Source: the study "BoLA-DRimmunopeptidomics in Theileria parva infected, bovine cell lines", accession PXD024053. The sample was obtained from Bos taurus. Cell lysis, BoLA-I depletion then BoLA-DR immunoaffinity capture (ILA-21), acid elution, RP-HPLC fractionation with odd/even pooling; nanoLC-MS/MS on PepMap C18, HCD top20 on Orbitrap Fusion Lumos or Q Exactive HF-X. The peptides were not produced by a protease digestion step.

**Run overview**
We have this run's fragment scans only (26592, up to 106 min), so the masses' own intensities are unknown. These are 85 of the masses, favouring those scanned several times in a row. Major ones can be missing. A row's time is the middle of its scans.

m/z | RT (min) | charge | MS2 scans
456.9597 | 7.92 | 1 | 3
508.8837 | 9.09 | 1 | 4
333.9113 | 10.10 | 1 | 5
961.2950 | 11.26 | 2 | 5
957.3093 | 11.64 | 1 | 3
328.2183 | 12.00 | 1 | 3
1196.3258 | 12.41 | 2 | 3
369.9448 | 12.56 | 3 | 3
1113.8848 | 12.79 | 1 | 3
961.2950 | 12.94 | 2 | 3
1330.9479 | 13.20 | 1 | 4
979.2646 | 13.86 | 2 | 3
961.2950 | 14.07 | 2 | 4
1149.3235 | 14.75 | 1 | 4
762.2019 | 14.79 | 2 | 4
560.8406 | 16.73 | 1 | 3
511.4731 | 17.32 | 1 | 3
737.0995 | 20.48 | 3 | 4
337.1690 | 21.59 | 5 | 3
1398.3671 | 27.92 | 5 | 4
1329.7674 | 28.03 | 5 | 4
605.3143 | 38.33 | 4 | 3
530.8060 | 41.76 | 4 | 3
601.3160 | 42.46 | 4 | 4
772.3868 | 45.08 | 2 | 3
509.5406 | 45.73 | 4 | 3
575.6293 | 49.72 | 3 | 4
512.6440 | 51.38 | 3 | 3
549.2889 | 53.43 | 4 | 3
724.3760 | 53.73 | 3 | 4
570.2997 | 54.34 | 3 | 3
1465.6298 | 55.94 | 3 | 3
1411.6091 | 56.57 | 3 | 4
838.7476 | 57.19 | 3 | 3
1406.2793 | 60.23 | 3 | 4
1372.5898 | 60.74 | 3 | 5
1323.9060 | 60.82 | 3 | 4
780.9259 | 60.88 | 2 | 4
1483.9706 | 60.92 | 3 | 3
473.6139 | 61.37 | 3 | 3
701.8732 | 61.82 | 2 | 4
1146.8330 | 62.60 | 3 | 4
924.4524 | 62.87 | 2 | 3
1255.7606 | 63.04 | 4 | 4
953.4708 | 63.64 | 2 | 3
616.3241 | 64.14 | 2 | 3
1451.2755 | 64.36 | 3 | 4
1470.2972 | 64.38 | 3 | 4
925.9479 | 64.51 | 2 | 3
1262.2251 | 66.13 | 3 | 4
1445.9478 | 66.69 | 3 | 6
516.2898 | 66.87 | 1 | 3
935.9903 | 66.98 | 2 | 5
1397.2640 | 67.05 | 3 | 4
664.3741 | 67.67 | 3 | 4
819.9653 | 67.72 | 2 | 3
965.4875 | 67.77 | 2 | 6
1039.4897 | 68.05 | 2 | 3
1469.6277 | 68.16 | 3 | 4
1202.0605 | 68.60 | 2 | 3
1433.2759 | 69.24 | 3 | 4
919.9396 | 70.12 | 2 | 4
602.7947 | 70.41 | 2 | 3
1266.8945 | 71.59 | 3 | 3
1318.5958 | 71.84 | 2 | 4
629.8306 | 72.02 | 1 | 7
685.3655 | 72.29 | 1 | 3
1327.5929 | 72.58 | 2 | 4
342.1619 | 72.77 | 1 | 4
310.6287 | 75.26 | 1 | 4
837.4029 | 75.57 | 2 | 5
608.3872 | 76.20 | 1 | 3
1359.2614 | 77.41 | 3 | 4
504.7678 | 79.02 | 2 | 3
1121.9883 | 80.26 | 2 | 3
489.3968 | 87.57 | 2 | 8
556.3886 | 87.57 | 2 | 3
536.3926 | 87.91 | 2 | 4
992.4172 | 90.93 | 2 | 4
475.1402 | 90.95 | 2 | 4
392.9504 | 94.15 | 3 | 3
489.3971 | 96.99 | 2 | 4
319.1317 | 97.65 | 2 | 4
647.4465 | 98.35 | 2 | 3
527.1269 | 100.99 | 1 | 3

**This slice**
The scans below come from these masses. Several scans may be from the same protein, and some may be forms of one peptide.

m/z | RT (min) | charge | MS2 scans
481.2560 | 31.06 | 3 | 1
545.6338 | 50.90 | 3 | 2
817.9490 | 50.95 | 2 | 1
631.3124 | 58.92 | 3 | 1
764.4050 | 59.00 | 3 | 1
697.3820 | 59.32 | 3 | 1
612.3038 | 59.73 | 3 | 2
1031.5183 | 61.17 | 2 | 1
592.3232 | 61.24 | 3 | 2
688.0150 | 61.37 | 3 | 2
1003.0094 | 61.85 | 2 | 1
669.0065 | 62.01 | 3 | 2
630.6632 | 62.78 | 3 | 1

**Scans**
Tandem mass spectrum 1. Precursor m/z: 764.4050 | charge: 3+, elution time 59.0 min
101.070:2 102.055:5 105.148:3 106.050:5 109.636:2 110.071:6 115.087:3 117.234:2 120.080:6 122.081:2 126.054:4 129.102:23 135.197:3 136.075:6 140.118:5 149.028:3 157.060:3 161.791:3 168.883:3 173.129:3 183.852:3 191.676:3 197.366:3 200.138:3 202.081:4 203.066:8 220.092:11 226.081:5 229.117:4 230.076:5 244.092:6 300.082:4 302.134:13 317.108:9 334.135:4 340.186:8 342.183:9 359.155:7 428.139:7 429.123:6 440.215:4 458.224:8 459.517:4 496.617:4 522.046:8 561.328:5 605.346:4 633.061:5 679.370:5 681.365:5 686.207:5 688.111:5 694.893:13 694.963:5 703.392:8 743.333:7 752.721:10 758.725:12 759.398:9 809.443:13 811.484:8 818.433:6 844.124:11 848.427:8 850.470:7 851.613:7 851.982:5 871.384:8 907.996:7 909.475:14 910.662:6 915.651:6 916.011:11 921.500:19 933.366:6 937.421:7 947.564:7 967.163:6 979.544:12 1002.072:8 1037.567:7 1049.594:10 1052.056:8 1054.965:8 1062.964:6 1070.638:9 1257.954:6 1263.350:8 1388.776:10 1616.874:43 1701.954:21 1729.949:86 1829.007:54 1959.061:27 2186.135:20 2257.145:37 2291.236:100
Call: SSTTVKVFAKPEIPMIVENNS
How sure: very high
Protein: T-cell surface protein tactile (CD96, Q3MHP9)
Annotated peaks: 102.055 [Imm-E], 106.050 [y_1], 120.080 [Imm-F], 157.060 [b_2-H2O], 202.081 [y_2-H2O], 203.066 [y_2-NH3], 220.092 [y_2], 317.108 [y_3-NH3], 334.135 [y_3], 340.186 [PEI internal], 342.183 [IPM internal], 359.155 [b_4-H2O], 458.224 [b_5-H2O], 681.365 [PEIPMI internal], 694.893 [b_13^2], 703.392 [b_7], 758.725 [prec-NH3^3], 850.470 [b_8], 921.500 [b_9], 979.544 [b_18^2], 1049.594 [b_10], 1388.776 [b_13], 1616.874 [b_15], 1701.954 [a_16], 1729.949 [b_16], 1829.007 [b_17], 2186.135 [b_20]

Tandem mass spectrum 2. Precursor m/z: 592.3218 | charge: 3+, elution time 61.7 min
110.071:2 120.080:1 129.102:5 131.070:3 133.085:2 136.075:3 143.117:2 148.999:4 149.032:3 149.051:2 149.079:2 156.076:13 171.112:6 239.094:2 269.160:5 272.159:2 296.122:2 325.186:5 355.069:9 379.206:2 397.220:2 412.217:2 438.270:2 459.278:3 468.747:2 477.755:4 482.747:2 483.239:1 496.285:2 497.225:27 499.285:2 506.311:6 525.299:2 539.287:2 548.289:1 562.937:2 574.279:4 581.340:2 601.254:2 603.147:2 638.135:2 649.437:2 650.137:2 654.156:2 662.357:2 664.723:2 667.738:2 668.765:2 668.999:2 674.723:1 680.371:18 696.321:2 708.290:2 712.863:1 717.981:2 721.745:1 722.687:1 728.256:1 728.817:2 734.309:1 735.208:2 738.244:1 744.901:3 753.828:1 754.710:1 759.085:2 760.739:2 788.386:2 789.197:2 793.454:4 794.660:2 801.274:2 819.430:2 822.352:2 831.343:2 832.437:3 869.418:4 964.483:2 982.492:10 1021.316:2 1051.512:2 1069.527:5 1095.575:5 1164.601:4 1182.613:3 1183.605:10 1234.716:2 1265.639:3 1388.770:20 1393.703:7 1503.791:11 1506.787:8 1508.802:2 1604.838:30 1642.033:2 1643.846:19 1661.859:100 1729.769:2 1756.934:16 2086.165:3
Call: IGTDYRLYLSPVQIH
How sure: very high
Protein: T-cell surface protein tactile (CD96, Q3MHP9)
Annotated peaks: 110.071 [Imm-H], 136.075 [Imm-Y], 143.117 [a_2], 156.076 [y_1], 171.112 [b_2], 269.160 [y_2], 272.159 [b_3], 325.186 [PVQ internal], 379.206 [y_3-H2O], 397.220 [y_3], 412.217 [SPVQ internal], 438.270 [PVQI internal], 482.747 [b_8-H2O^2], 483.239 [b_8-NH3^2], 496.285 [y_4], 539.287 [b_9-H2O^2], 548.289 [b_9^2], 662.357 [y_6-H2O], 680.371 [y_6], 744.901 [b_13-H2O^2], 793.454 [y_7], 819.430 [b_7], 964.483 [b_8-H2O], 982.492 [b_8], 1095.575 [b_9], 1164.601 [b_10-H2O], 1182.613 [b_10], 1388.770 [y_11], 1503.791 [y_12], 1506.787 [b_13], 1604.838 [y_13], 1643.846 [y_14-H2O], 1661.859 [y_14]

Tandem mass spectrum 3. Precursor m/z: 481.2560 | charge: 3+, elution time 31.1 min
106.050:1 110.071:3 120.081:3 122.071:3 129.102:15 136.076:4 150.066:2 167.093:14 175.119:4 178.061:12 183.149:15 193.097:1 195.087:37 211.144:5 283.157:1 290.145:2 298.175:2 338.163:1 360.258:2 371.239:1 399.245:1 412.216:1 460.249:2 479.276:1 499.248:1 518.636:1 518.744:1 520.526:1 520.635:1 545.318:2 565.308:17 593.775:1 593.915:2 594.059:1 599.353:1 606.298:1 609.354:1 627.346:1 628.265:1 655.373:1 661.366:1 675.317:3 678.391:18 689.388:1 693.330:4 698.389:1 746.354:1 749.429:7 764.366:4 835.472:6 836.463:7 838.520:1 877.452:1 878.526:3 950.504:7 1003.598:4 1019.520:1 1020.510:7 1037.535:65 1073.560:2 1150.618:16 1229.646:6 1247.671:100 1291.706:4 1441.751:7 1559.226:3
Call: GHPISNSALFKDR
How sure: very high
Protein: T-cell surface protein tactile (CD96, Q3MHP9)
Annotated peaks: 110.071 [Imm-H], 120.081 [Imm-F], 167.093 [a_2], 175.119 [y_1], 183.149 [PI-CO internal], 195.087 [b_2], 211.144 [PI internal], 283.157 [y_4^2], 290.145 [y_2], 298.175 [PIS internal], 338.163 [b_7-H2O^2], 412.216 [PISN internal], 499.248 [PISNS internal], 565.308 [y_4], 606.298 [b_6], 661.366 [y_5-NH3], 675.317 [b_7-H2O], 678.391 [y_5], 693.330 [b_7], 746.354 [b_8-H2O], 749.429 [y_6], 764.366 [b_8], 836.463 [y_7], 877.452 [b_9], 950.504 [y_8], 1019.520 [y_9-H2O], 1020.510 [y_9-NH3], 1037.535 [y_9], 1150.618 [y_10], 1247.671 [y_11], 1441.751 [prec]

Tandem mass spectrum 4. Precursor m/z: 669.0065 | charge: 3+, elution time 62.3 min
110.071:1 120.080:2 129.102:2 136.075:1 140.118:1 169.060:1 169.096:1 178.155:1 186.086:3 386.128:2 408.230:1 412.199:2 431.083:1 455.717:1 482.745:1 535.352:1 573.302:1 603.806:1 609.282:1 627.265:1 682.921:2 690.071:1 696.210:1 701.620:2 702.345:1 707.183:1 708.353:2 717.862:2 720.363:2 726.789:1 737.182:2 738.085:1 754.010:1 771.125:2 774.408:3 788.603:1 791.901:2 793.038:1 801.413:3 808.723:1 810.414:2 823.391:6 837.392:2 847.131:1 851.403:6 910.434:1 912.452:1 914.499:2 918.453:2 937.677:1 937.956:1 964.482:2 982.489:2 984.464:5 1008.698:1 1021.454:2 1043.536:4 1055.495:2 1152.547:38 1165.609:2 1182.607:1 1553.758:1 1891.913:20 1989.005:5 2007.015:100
Compared with scan 2, the neutral mass is about 230.05 Da heavier. The peaks in common include scan 2's b_8 and b_10. Moved by the same mass: scan 2's y_1 to 386.128 (y_3 here), y_3 to 627.265 (y_5 here), y_6 to 910.434 (y_8 here), y_14 to 1891.913 (y_16 here).
Call: IGTDYRLYLSPVQIHDD
How sure: high
Protein: T-cell surface protein tactile (CD96, Q3MHP9)
Annotated peaks: 110.071 [Imm-H], 136.075 [Imm-Y], 386.128 [y_3], 412.199 [y_7^2], 455.717 [y_8^2], 482.745 [b_8-H2O^2], 627.265 [y_5], 801.413 [b_7-H2O], 823.391 [y_7], 910.434 [y_8], 937.956 [y_16-NH3^2], 964.482 [b_8-H2O], 982.489 [b_8], 1182.607 [b_10], 1891.913 [y_16]

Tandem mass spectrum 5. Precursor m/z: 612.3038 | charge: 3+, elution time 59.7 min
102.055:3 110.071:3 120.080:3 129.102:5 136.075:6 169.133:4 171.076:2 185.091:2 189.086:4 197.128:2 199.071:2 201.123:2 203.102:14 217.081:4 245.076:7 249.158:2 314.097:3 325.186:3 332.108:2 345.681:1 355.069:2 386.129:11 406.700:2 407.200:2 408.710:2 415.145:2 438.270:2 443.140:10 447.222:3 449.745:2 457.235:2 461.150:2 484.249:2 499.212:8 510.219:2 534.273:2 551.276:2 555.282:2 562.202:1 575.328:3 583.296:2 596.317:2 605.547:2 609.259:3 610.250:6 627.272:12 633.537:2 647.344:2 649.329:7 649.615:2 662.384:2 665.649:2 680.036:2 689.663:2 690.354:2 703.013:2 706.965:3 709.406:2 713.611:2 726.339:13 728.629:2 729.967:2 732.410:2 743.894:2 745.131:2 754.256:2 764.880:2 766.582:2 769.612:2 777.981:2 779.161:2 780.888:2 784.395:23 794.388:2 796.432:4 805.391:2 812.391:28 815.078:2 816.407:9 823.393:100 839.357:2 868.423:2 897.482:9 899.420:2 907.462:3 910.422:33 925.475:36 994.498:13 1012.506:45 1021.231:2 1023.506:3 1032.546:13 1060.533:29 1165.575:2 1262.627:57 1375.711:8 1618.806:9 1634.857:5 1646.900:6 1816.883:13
Compared with scan 4, the neutral mass is about 170.11 Da lighter. Shared peaks include that scan's y_3, y_5, y_7 and y_8. Shifted by that mass: scan 4's b_8 to 812.391 (b_6 here), b_10 to 1012.506 (b_8 here).
Call: TDYRLYLSPVQIHDD
How sure: very high
Protein: T-cell surface protein tactile (CD96, Q3MHP9)
Annotated peaks: 110.071 [Imm-H], 136.075 [Imm-Y], 169.133 [PV-CO internal], 185.091 [SP internal], 189.086 [a_2], 197.128 [PV internal], 199.071 [b_2-H2O], 201.123 [LS internal], 217.081 [b_2], 325.186 [PVQ internal], 386.129 [y_3], 406.700 [b_6^2], 438.270 [PVQI internal], 499.212 [y_4], 555.282 [b_9^2], 575.328 [PVQIH internal], 596.317 [YRLY internal], 609.259 [y_5-H2O], 610.250 [y_5-NH3], 627.272 [y_5], 649.329 [b_5], 690.354 [PVQIHD internal], 726.339 [y_6], 784.395 [a_6], 812.391 [b_6], 823.393 [y_7], 897.482 [a_7], 907.462 [b_7-H2O], 910.422 [y_8], 925.475 [b_7], 994.498 [b_8-H2O], 1012.506 [b_8], 1023.506 [y_9], 1618.806 [y_13]

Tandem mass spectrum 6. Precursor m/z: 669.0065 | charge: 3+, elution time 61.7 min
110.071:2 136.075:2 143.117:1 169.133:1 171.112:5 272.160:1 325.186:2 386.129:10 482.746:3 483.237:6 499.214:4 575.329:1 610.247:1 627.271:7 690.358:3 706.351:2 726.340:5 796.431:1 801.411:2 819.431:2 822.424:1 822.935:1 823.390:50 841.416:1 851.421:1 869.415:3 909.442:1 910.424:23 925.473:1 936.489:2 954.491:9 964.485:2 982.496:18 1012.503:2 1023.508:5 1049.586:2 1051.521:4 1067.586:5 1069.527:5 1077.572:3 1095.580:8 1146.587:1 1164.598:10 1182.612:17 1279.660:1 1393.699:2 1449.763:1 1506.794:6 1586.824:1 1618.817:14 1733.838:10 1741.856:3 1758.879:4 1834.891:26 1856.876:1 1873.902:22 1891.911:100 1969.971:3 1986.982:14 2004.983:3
The same precursor as scan 4. Shared peaks include that scan's b_8, b_10, y_3, y_5, y_7, y_8 and y_16.
Call: IGTDYRLYLSPVQIHDD
How sure: very high
Protein: T-cell surface protein tactile (CD96, Q3MHP9)
Annotated peaks: 110.071 [Imm-H], 136.075 [Imm-Y], 143.117 [a_2], 171.112 [b_2], 272.160 [b_3], 325.186 [PVQ internal], 386.129 [y_3], 482.746 [b_8-H2O^2], 483.237 [b_8-NH3^2], 499.214 [y_4], 575.329 [PVQIH internal], 610.247 [y_5-NH3], 627.271 [y_5], 690.358 [PVQIHD internal], 706.351 [b_6], 726.340 [y_6], 819.431 [b_7], 823.390 [y_7], 909.442 [y_15-NH3^2], 910.424 [y_8], 936.489 [b_16^2], 964.485 [b_8-H2O], 982.496 [b_8], 1023.508 [y_9], 1067.586 [a_9], 1077.572 [b_9-H2O], 1095.580 [b_9], 1164.598 [b_10-H2O], 1182.612 [b_10], 1279.660 [b_11], 1506.794 [b_13], 1618.817 [y_13], 1733.838 [y_14], 1834.891 [y_15], 1873.902 [y_16-H2O], 1891.911 [y_16], 2004.983 [prec]

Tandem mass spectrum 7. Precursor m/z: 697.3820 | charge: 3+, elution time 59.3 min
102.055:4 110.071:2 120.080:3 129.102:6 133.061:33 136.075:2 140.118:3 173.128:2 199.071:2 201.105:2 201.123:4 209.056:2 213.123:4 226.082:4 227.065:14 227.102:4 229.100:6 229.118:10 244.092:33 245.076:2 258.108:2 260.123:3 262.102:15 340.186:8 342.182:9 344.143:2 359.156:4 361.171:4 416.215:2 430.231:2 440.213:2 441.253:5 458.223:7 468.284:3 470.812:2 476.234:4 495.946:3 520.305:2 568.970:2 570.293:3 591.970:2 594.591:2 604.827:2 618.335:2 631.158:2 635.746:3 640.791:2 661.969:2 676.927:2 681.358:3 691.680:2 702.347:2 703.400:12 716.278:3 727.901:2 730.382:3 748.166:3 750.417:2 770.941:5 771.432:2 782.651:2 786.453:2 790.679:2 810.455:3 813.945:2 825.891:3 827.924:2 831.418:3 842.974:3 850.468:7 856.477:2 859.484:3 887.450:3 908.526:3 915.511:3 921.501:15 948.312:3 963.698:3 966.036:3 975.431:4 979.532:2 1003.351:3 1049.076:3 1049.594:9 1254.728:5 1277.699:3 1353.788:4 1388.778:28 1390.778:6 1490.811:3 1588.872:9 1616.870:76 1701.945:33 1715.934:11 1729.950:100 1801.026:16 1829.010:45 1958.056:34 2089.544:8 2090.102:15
Compared with scan 1, the neutral mass is about 201.07 Da lighter. Recurring here: scan 1's b_8, b_9, b_10, b_13, b_15, b_16, b_17 and b_18^2. Shifted by that mass: that scan's y_3 to 133.061 (y_1 here).
Call: SSTTVKVFAKPEIPMIVEN
How sure: very high
Protein: T-cell surface protein tactile (CD96, Q3MHP9)
Annotated peaks: 102.055 [Imm-E], 120.080 [Imm-F], 133.061 [y_1], 173.128 [TV-CO internal], 201.105 [PM-CO internal], 201.123 [TV internal], 227.102 [PE internal], 229.100 [PM internal], 229.118 [VE internal], 244.092 [y_2-H2O], 245.076 [y_2-NH3], 258.108 [b_3-H2O], 262.102 [y_2], 340.186 [PEI internal], 342.182 [IPM internal], 344.143 [y_3-NH3], 359.156 [b_4-H2O], 361.171 [y_3], 441.253 [PMIV internal], 458.223 [b_5-H2O], 468.284 [KPEI internal], 476.234 [b_5], 570.293 [PMIVE internal], 681.358 [PEIPMI internal], 702.347 [y_6], 703.400 [b_7], 850.468 [b_8], 856.477 [b_16-H2O^2], 921.501 [b_9], 979.532 [b_18^2], 1049.594 [b_10], 1388.778 [b_13], 1588.872 [a_15], 1616.870 [b_15], 1701.945 [a_16], 1729.950 [b_16], 1801.026 [a_17], 1829.010 [b_17], 1958.056 [b_18], 2090.102 [prec]

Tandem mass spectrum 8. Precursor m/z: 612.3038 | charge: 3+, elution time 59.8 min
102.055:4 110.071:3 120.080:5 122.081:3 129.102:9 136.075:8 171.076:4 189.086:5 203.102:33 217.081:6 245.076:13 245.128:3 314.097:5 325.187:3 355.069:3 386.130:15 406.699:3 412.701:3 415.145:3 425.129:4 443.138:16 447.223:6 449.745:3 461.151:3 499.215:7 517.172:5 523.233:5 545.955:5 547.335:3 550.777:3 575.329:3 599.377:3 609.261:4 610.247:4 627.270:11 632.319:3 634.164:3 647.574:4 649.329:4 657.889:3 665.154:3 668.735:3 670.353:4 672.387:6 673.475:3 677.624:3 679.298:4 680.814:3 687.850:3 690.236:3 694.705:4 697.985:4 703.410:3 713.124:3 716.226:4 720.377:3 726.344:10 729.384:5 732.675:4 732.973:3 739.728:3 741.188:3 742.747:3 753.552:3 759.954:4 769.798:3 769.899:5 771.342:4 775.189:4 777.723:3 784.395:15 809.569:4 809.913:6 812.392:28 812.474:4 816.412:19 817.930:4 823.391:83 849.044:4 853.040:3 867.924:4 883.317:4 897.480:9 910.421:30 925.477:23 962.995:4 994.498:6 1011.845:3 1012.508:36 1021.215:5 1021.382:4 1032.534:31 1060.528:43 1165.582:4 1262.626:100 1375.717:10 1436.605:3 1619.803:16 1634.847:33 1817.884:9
Same precursor as scan 5 and at about the same time. Recurring here: that scan's b_7, b_8, y_3, y_4, y_5, y_6, y_7 and y_8.
Call: TDYRLYLSPVQIHDD
How sure: very high
Protein: T-cell surface protein tactile (CD96, Q3MHP9)
Annotated peaks: 110.071 [Imm-H], 136.075 [Imm-Y], 189.086 [a_2], 217.081 [b_2], 325.187 [PVQ internal], 386.130 [y_3], 406.699 [b_6^2], 499.215 [y_4], 575.329 [PVQIH internal], 609.261 [y_5-H2O], 610.247 [y_5-NH3], 627.270 [y_5], 649.329 [b_5], 726.344 [y_6], 784.395 [a_6], 809.913 [y_13^2], 812.392 [b_6], 823.391 [y_7], 897.480 [a_7], 910.421 [y_8], 925.477 [b_7], 994.498 [b_8-H2O], 1012.508 [b_8]

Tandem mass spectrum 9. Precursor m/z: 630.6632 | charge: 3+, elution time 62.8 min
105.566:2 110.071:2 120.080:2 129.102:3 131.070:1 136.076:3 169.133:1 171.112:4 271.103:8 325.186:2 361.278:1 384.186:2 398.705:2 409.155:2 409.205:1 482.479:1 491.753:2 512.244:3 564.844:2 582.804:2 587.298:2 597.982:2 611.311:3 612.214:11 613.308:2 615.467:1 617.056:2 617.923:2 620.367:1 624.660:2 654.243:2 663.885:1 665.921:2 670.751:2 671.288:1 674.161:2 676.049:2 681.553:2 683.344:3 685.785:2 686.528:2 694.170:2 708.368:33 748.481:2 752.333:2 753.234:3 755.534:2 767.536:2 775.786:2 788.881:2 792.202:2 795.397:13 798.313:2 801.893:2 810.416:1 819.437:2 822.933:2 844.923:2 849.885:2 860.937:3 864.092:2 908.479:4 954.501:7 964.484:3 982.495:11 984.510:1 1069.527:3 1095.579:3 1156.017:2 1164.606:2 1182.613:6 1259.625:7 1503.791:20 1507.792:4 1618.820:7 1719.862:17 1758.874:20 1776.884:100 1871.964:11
Against scan 2, the neutral mass is about 115.02 Da heavier. Recurring here: that scan's b_2, b_7, b_8, b_9 and b_10. Shifted by that mass: scan 2's y_1 to 271.103 (y_2 here), y_2 to 384.186 (y_3 here), y_3 to 512.244 (y_4 here), y_4 to 611.311 (y_5 here), y_6 to 795.397 (y_7 here).
Call: IGTDYRLYLSPVQIHD
How sure: very high
Protein: T-cell surface protein tactile (CD96, Q3MHP9)
Annotated peaks: 110.071 [Imm-H], 136.076 [Imm-Y], 171.112 [b_2], 271.103 [y_2], 325.186 [PVQ internal], 384.186 [y_3], 491.753 [b_8^2], 512.244 [y_4], 582.804 [b_10-H2O^2], 611.311 [y_5], 624.660 [prec-H2O^3], 708.368 [y_6], 795.397 [y_7], 819.437 [b_7], 908.479 [y_8], 954.501 [a_8], 964.484 [b_8-H2O], 982.495 [b_8], 1095.579 [b_9], 1164.606 [b_10-H2O], 1182.613 [b_10], 1503.791 [y_12], 1618.820 [y_13], 1719.862 [y_14], 1758.874 [y_15-H2O], 1776.884 [y_15]

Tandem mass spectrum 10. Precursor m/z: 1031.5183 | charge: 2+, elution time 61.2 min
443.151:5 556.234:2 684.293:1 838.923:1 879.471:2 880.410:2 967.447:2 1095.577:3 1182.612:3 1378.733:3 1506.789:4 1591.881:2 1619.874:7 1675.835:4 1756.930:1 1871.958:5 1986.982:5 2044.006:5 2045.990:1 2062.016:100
Against scan 4, this peptide measures about 57.02 Da heavier. Shared peaks include scan 4's b_10. Moved by the same mass: scan 4's y_3 to 443.151 (y_4 here), y_5 to 684.293 (y_6 here), y_7 to 880.410 (y_8 here), y_8 to 967.447 (y_9 here).
Call: IGTDYRLYLSPVQIHDDG
How sure: very high
Protein: T-cell surface protein tactile (CD96, Q3MHP9)
Annotated peaks: 443.151 [y_4], 556.234 [y_5], 684.293 [y_6], 880.410 [y_8], 967.447 [y_9], 1095.577 [b_9], 1182.612 [b_10], 1378.733 [b_12], 1506.789 [b_13], 1591.881 [a_14], 1619.874 [b_14], 1675.835 [y_14], 1756.930 [b_15], 1871.958 [b_16], 1986.982 [b_17], 2062.016 [prec]

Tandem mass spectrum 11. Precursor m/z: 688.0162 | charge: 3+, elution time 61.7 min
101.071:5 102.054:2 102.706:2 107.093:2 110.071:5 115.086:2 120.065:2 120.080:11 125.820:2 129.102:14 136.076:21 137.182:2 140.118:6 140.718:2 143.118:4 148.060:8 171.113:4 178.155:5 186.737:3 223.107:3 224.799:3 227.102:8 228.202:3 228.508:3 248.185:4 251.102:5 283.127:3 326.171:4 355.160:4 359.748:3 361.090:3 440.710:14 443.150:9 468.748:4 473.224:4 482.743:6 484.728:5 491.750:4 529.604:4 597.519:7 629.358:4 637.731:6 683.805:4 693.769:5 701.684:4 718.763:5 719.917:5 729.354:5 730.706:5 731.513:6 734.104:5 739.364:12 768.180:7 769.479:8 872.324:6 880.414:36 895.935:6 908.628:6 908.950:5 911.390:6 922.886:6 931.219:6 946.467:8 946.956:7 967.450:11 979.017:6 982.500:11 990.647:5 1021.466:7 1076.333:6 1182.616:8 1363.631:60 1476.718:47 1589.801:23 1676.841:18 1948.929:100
Same neutral mass as scan 10, in a different charge state and at about the same time. Recurring here: that scan's b_10, y_4, y_8 and y_9.
Call: IGTDYRLYLSPVQIHDDG
How sure: high
Protein: T-cell surface protein tactile (CD96, Q3MHP9)
Annotated peaks: 101.071 [Imm-Q], 110.071 [Imm-H], 136.076 [Imm-Y], 143.118 [a_2], 171.113 [b_2], 440.710 [y_8^2], 443.150 [y_4], 482.743 [b_8-H2O^2], 491.750 [b_8^2], 880.414 [y_8], 895.935 [y_15^2], 946.467 [y_16^2], 967.450 [y_9], 982.500 [b_8], 1182.616 [b_10], 1948.929 [y_17]

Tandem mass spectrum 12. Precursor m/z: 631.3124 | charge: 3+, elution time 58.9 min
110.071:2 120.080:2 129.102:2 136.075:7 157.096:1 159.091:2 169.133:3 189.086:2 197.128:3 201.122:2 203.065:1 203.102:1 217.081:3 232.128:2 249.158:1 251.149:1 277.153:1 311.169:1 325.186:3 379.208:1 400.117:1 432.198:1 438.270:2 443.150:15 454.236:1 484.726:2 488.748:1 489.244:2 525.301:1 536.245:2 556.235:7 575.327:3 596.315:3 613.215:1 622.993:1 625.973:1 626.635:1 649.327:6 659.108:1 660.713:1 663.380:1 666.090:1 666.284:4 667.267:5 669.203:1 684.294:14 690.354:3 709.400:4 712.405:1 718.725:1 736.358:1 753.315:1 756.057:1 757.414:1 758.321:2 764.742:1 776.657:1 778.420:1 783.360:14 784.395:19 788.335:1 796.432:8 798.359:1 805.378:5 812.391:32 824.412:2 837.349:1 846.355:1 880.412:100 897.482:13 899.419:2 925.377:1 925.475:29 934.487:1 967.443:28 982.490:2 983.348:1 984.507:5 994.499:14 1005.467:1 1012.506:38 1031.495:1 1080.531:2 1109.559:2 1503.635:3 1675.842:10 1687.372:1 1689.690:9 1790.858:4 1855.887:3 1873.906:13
Against scan 5, the neutral mass is about 57.03 Da heavier. The peaks in common include scan 5's b_2, b_5, b_6, b_7 and b_8. Shifted by that mass: that scan's y_3 to 443.150 (y_4 here), y_4 to 556.235 (y_5 here), y_5 to 684.294 (y_6 here), y_6 to 783.360 (y_7 here), y_7 to 880.412 (y_8 here).
Call: TDYRLYLSPVQIHDDG
How sure: very high
Protein: T-cell surface protein tactile (CD96, Q3MHP9)
Annotated peaks: 110.071 [Imm-H], 136.075 [Imm-Y], 169.133 [PV-CO internal], 189.086 [a_2], 197.128 [PV internal], 201.122 [LS internal], 217.081 [b_2], 249.158 [LY-CO internal], 251.149 [IH internal], 277.153 [LY internal], 325.186 [PVQ internal], 379.208 [QIH internal], 432.198 [y_8-NH3^2], 438.270 [PVQI internal], 443.150 [y_4], 454.236 [b_7-H2O^2], 536.245 [b_4], 556.235 [y_5], 575.327 [PVQIH internal], 596.315 [YRLY internal], 649.327 [b_5], 666.284 [y_6-H2O], 667.267 [y_6-NH3], 684.294 [y_6], 690.354 [PVQIHD internal], 783.360 [y_7], 784.395 [a_6], 812.391 [b_6], 880.412 [y_8], 897.482 [a_7], 925.475 [b_7], 967.443 [y_9], 984.507 [a_8], 994.499 [b_8-H2O], 1012.506 [b_8], 1080.531 [y_10], 1109.559 [b_9], 1675.842 [y_14], 1790.858 [y_15]

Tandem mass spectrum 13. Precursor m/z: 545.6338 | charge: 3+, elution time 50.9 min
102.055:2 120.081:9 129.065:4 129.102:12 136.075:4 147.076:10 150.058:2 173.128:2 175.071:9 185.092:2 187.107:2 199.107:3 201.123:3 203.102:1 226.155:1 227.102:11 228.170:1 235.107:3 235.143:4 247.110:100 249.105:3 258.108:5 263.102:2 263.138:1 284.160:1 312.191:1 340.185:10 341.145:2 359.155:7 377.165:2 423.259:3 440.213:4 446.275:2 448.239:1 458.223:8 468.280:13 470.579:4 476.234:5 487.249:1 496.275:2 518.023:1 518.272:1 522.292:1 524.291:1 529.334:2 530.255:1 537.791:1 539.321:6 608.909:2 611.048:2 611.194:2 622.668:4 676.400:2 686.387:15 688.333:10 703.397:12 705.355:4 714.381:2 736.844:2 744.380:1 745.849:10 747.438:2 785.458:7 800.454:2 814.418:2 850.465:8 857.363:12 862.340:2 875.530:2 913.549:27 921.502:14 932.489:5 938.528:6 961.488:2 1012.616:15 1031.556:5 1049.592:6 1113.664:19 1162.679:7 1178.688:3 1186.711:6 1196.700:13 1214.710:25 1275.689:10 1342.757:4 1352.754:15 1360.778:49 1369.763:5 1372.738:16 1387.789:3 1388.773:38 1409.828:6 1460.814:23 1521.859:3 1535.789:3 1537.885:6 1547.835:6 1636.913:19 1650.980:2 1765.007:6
Relative to scan 7, the neutral mass is about 455.24 Da lighter. Shared peaks include scan 7's b_5, b_7, b_8, b_9, b_10 and b_13.
Call: SSTTVKVFAKPEIPM
How sure: very high
Protein: T-cell surface protein tactile (CD96, Q3MHP9)
Annotated peaks: 102.055 [Imm-E], 120.081 [Imm-F], 147.076 [a_2], 150.058 [y_1], 173.128 [TV-CO internal], 175.071 [b_2], 185.092 [TT-H2O internal], 199.107 [PE-CO internal], 201.123 [TV internal], 203.102 [TT internal], 226.155 [KP internal], 227.102 [PE internal], 228.170 [VK internal], 247.110 [y_2], 258.108 [b_3-H2O], 340.185 [PEI internal], 359.155 [b_4-H2O], 377.165 [b_4], 446.275 [KVFA internal], 448.239 [a_5], 458.223 [b_5-H2O], 468.280 [KPEI internal], 476.234 [b_5], 703.397 [b_7], 714.381 [y_6], 850.465 [b_8], 921.502 [b_9], 932.489 [y_8], 1031.556 [y_9], 1049.592 [b_10], 1275.689 [b_12], 1360.778 [a_13], 1388.773 [b_13], 1460.814 [y_13], 1547.835 [y_14]

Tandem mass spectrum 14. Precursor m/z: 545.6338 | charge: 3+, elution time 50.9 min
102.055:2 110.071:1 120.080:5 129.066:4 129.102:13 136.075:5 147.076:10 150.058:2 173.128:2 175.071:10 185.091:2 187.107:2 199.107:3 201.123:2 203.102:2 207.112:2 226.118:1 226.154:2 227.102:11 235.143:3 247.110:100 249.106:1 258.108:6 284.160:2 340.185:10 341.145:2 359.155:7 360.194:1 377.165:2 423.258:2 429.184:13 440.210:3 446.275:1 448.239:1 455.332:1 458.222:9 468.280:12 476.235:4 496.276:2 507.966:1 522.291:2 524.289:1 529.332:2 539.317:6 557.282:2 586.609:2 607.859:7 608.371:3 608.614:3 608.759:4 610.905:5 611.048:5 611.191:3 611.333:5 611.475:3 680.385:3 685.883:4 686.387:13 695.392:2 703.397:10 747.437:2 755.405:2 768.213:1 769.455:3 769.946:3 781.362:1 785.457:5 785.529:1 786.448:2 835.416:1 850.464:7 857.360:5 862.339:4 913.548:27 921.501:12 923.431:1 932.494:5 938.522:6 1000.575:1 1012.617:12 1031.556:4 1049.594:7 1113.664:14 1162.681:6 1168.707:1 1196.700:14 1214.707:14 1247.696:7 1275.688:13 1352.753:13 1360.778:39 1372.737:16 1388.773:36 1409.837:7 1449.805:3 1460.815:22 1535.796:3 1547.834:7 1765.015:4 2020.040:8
The same precursor as scan 13 and at about the same time. The peaks in common include scan 13's b_12, b_13, y_1, y_2, y_8, y_9, y_13 and y_14.
Call: SSTTVKVFAKPEIPM
How sure: very high
Protein: T-cell surface protein tactile (CD96, Q3MHP9)
Annotated peaks: 102.055 [Imm-E], 120.080 [Imm-F], 147.076 [a_2], 150.058 [y_1], 173.128 [TV-CO internal], 175.071 [b_2], 185.091 [TT-H2O internal], 199.107 [PE-CO internal], 201.123 [TV internal], 203.102 [TT internal], 226.154 [KP internal], 227.102 [PE internal], 247.110 [y_2], 258.108 [b_3-H2O], 340.185 [PEI internal], 359.155 [b_4-H2O], 360.194 [y_3], 377.165 [b_4], 446.275 [KVFA internal], 448.239 [a_5], 458.222 [b_5-H2O], 468.280 [KPEI internal], 476.235 [b_5], 680.385 [y_12^2], 685.883 [b_13-H2O^2], 703.397 [b_7], 850.464 [b_8], 921.501 [b_9], 932.494 [y_8], 1031.556 [y_9], 1049.594 [b_10], 1247.696 [a_12], 1275.688 [b_12], 1360.778 [a_13], 1388.773 [b_13], 1460.815 [y_13], 1547.834 [y_14]

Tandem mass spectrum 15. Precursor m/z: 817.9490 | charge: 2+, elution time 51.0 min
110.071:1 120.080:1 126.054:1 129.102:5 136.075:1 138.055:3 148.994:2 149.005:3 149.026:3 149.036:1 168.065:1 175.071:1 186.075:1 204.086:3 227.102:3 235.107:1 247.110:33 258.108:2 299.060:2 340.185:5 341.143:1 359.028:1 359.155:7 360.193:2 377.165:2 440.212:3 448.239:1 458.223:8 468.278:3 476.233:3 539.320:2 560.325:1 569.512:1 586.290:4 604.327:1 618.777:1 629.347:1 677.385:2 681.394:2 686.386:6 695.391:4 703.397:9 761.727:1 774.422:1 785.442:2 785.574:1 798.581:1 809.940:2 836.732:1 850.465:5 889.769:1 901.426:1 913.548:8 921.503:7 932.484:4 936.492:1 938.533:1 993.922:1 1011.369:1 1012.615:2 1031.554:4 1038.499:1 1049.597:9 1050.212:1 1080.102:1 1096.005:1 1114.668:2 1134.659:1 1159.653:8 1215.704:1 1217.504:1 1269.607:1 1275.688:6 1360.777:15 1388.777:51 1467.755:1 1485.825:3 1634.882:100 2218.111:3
The same neutral mass as scan 13, at another charge and at about the same time. Shared peaks include that scan's b_8, b_9, b_10, b_12, b_13, y_2, y_8 and y_9.
Call: SSTTVKVFAKPEIPM
How sure: very high
Protein: T-cell surface protein tactile (CD96, Q3MHP9)
Annotated peaks: 120.080 [Imm-F], 175.071 [b_2], 227.102 [PE internal], 247.110 [y_2], 258.108 [b_3-H2O], 340.185 [PEI internal], 359.155 [b_4-H2O], 360.193 [y_3], 377.165 [b_4], 448.239 [a_5], 458.223 [b_5-H2O], 468.278 [KPEI internal], 476.233 [b_5], 586.290 [y_5], 604.327 [b_6], 629.347 [b_12-H2O^2], 686.386 [b_13-NH3^2], 703.397 [b_7], 774.422 [y_14^2], 850.465 [b_8], 921.503 [b_9], 932.484 [y_8], 1031.554 [y_9], 1049.597 [b_10], 1159.653 [y_10], 1275.688 [b_12], 1360.777 [a_13], 1388.777 [b_13], 1485.825 [b_14], 1634.882 [prec]

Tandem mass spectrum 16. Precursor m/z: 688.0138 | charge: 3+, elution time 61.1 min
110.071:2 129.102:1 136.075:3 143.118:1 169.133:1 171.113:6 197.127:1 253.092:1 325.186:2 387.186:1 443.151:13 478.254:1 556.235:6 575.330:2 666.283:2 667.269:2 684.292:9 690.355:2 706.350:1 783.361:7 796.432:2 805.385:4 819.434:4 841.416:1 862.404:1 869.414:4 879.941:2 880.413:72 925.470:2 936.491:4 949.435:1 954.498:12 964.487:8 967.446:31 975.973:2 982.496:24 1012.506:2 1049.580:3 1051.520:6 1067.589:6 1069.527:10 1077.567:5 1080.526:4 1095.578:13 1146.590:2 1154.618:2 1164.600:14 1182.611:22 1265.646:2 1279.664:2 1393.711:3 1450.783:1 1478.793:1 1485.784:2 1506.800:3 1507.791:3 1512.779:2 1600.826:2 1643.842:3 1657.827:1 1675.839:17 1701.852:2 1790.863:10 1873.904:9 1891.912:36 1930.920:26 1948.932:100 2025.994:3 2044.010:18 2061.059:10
Same neutral mass as scan 10, at another charge and at about the same time. The peaks in common include that scan's b_10, b_13, y_4, y_5, y_6, y_8, y_9 and y_14.
Call: IGTDYRLYLSPVQIHDDG
How sure: very high
Protein: T-cell surface protein tactile (CD96, Q3MHP9)
Annotated peaks: 110.071 [Imm-H], 136.075 [Imm-Y], 143.118 [a_2], 169.133 [PV-CO internal], 171.113 [b_2], 197.127 [PV internal], 253.092 [HD internal], 325.186 [PVQ internal], 387.186 [b_4], 443.151 [y_4], 556.235 [y_5], 575.330 [PVQIH internal], 666.283 [y_6-H2O], 667.269 [y_6-NH3], 684.292 [y_6], 690.355 [PVQIHD internal], 706.350 [b_6], 783.361 [y_7], 819.434 [b_7], 862.404 [y_8-H2O], 880.413 [y_8], 936.491 [b_16^2], 949.435 [y_9-H2O], 954.498 [a_8], 964.487 [b_8-H2O], 967.446 [y_9], 982.496 [b_8], 1067.589 [a_9], 1077.567 [b_9-H2O], 1080.526 [y_10], 1095.578 [b_9], 1154.618 [a_10], 1164.600 [b_10-H2O], 1182.611 [b_10], 1279.664 [b_11], 1478.793 [a_13], 1506.800 [b_13], 1507.791 [b_13 isotope], 1512.779 [y_13], 1657.827 [y_14-H2O], 1675.839 [y_14], 1790.863 [y_15], 1873.904 [y_16-H2O], 1891.912 [y_16], 1930.920 [y_17-H2O], 1948.932 [y_17]

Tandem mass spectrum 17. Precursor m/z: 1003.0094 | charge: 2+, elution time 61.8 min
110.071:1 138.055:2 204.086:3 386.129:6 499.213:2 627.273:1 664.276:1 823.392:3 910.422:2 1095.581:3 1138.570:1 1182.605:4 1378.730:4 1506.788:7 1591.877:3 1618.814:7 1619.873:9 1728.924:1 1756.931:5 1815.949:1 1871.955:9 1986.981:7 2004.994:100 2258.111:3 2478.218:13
The same neutral mass as scan 4, in a different charge state and at about the same time. Recurring here: scan 4's b_10, y_3, y_5, y_7 and y_8.
Call: IGTDYRLYLSPVQIHDD
How sure: very high
Protein: T-cell surface protein tactile (CD96, Q3MHP9)
Annotated peaks: 110.071 [Imm-H], 386.129 [y_3], 499.213 [y_4], 627.273 [y_5], 823.392 [y_7], 910.422 [y_8], 1095.581 [b_9], 1182.605 [b_10], 1378.730 [b_12], 1506.788 [b_13], 1591.877 [a_14], 1618.814 [y_13], 1619.873 [b_14], 1756.931 [b_15], 1871.955 [b_16], 2004.994 [prec]

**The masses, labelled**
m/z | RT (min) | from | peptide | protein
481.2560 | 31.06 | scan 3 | GHPISNSALFKDR | CD96
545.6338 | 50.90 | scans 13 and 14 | SSTTVKVFAKPEIPM | CD96
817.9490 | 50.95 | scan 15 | SSTTVKVFAKPEIPM | CD96
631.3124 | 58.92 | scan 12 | TDYRLYLSPVQIHDDG | CD96
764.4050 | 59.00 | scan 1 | SSTTVKVFAKPEIPMIVENNS | CD96
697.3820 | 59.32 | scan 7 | SSTTVKVFAKPEIPMIVEN | CD96
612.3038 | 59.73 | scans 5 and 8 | TDYRLYLSPVQIHDD | CD96
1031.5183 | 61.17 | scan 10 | IGTDYRLYLSPVQIHDDG | CD96
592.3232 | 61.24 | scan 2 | IGTDYRLYLSPVQIH | CD96
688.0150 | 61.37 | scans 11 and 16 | IGTDYRLYLSPVQIHDDG | CD96
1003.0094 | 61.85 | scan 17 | IGTDYRLYLSPVQIHDD | CD96
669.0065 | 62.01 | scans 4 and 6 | IGTDYRLYLSPVQIHDD | CD96
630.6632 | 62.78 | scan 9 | IGTDYRLYLSPVQIHD | CD96

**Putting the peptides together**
- Scans 1, 2, 3, 4, 5, 6, 7, 8, 9, 10, 11, 12, 13, 14, 15, 16 and 17: 10 peptides of T-cell surface protein tactile (CD96, Q3MHP9). These scans cover residues 194-206, 209-226 and 243-263 of its 570 residues.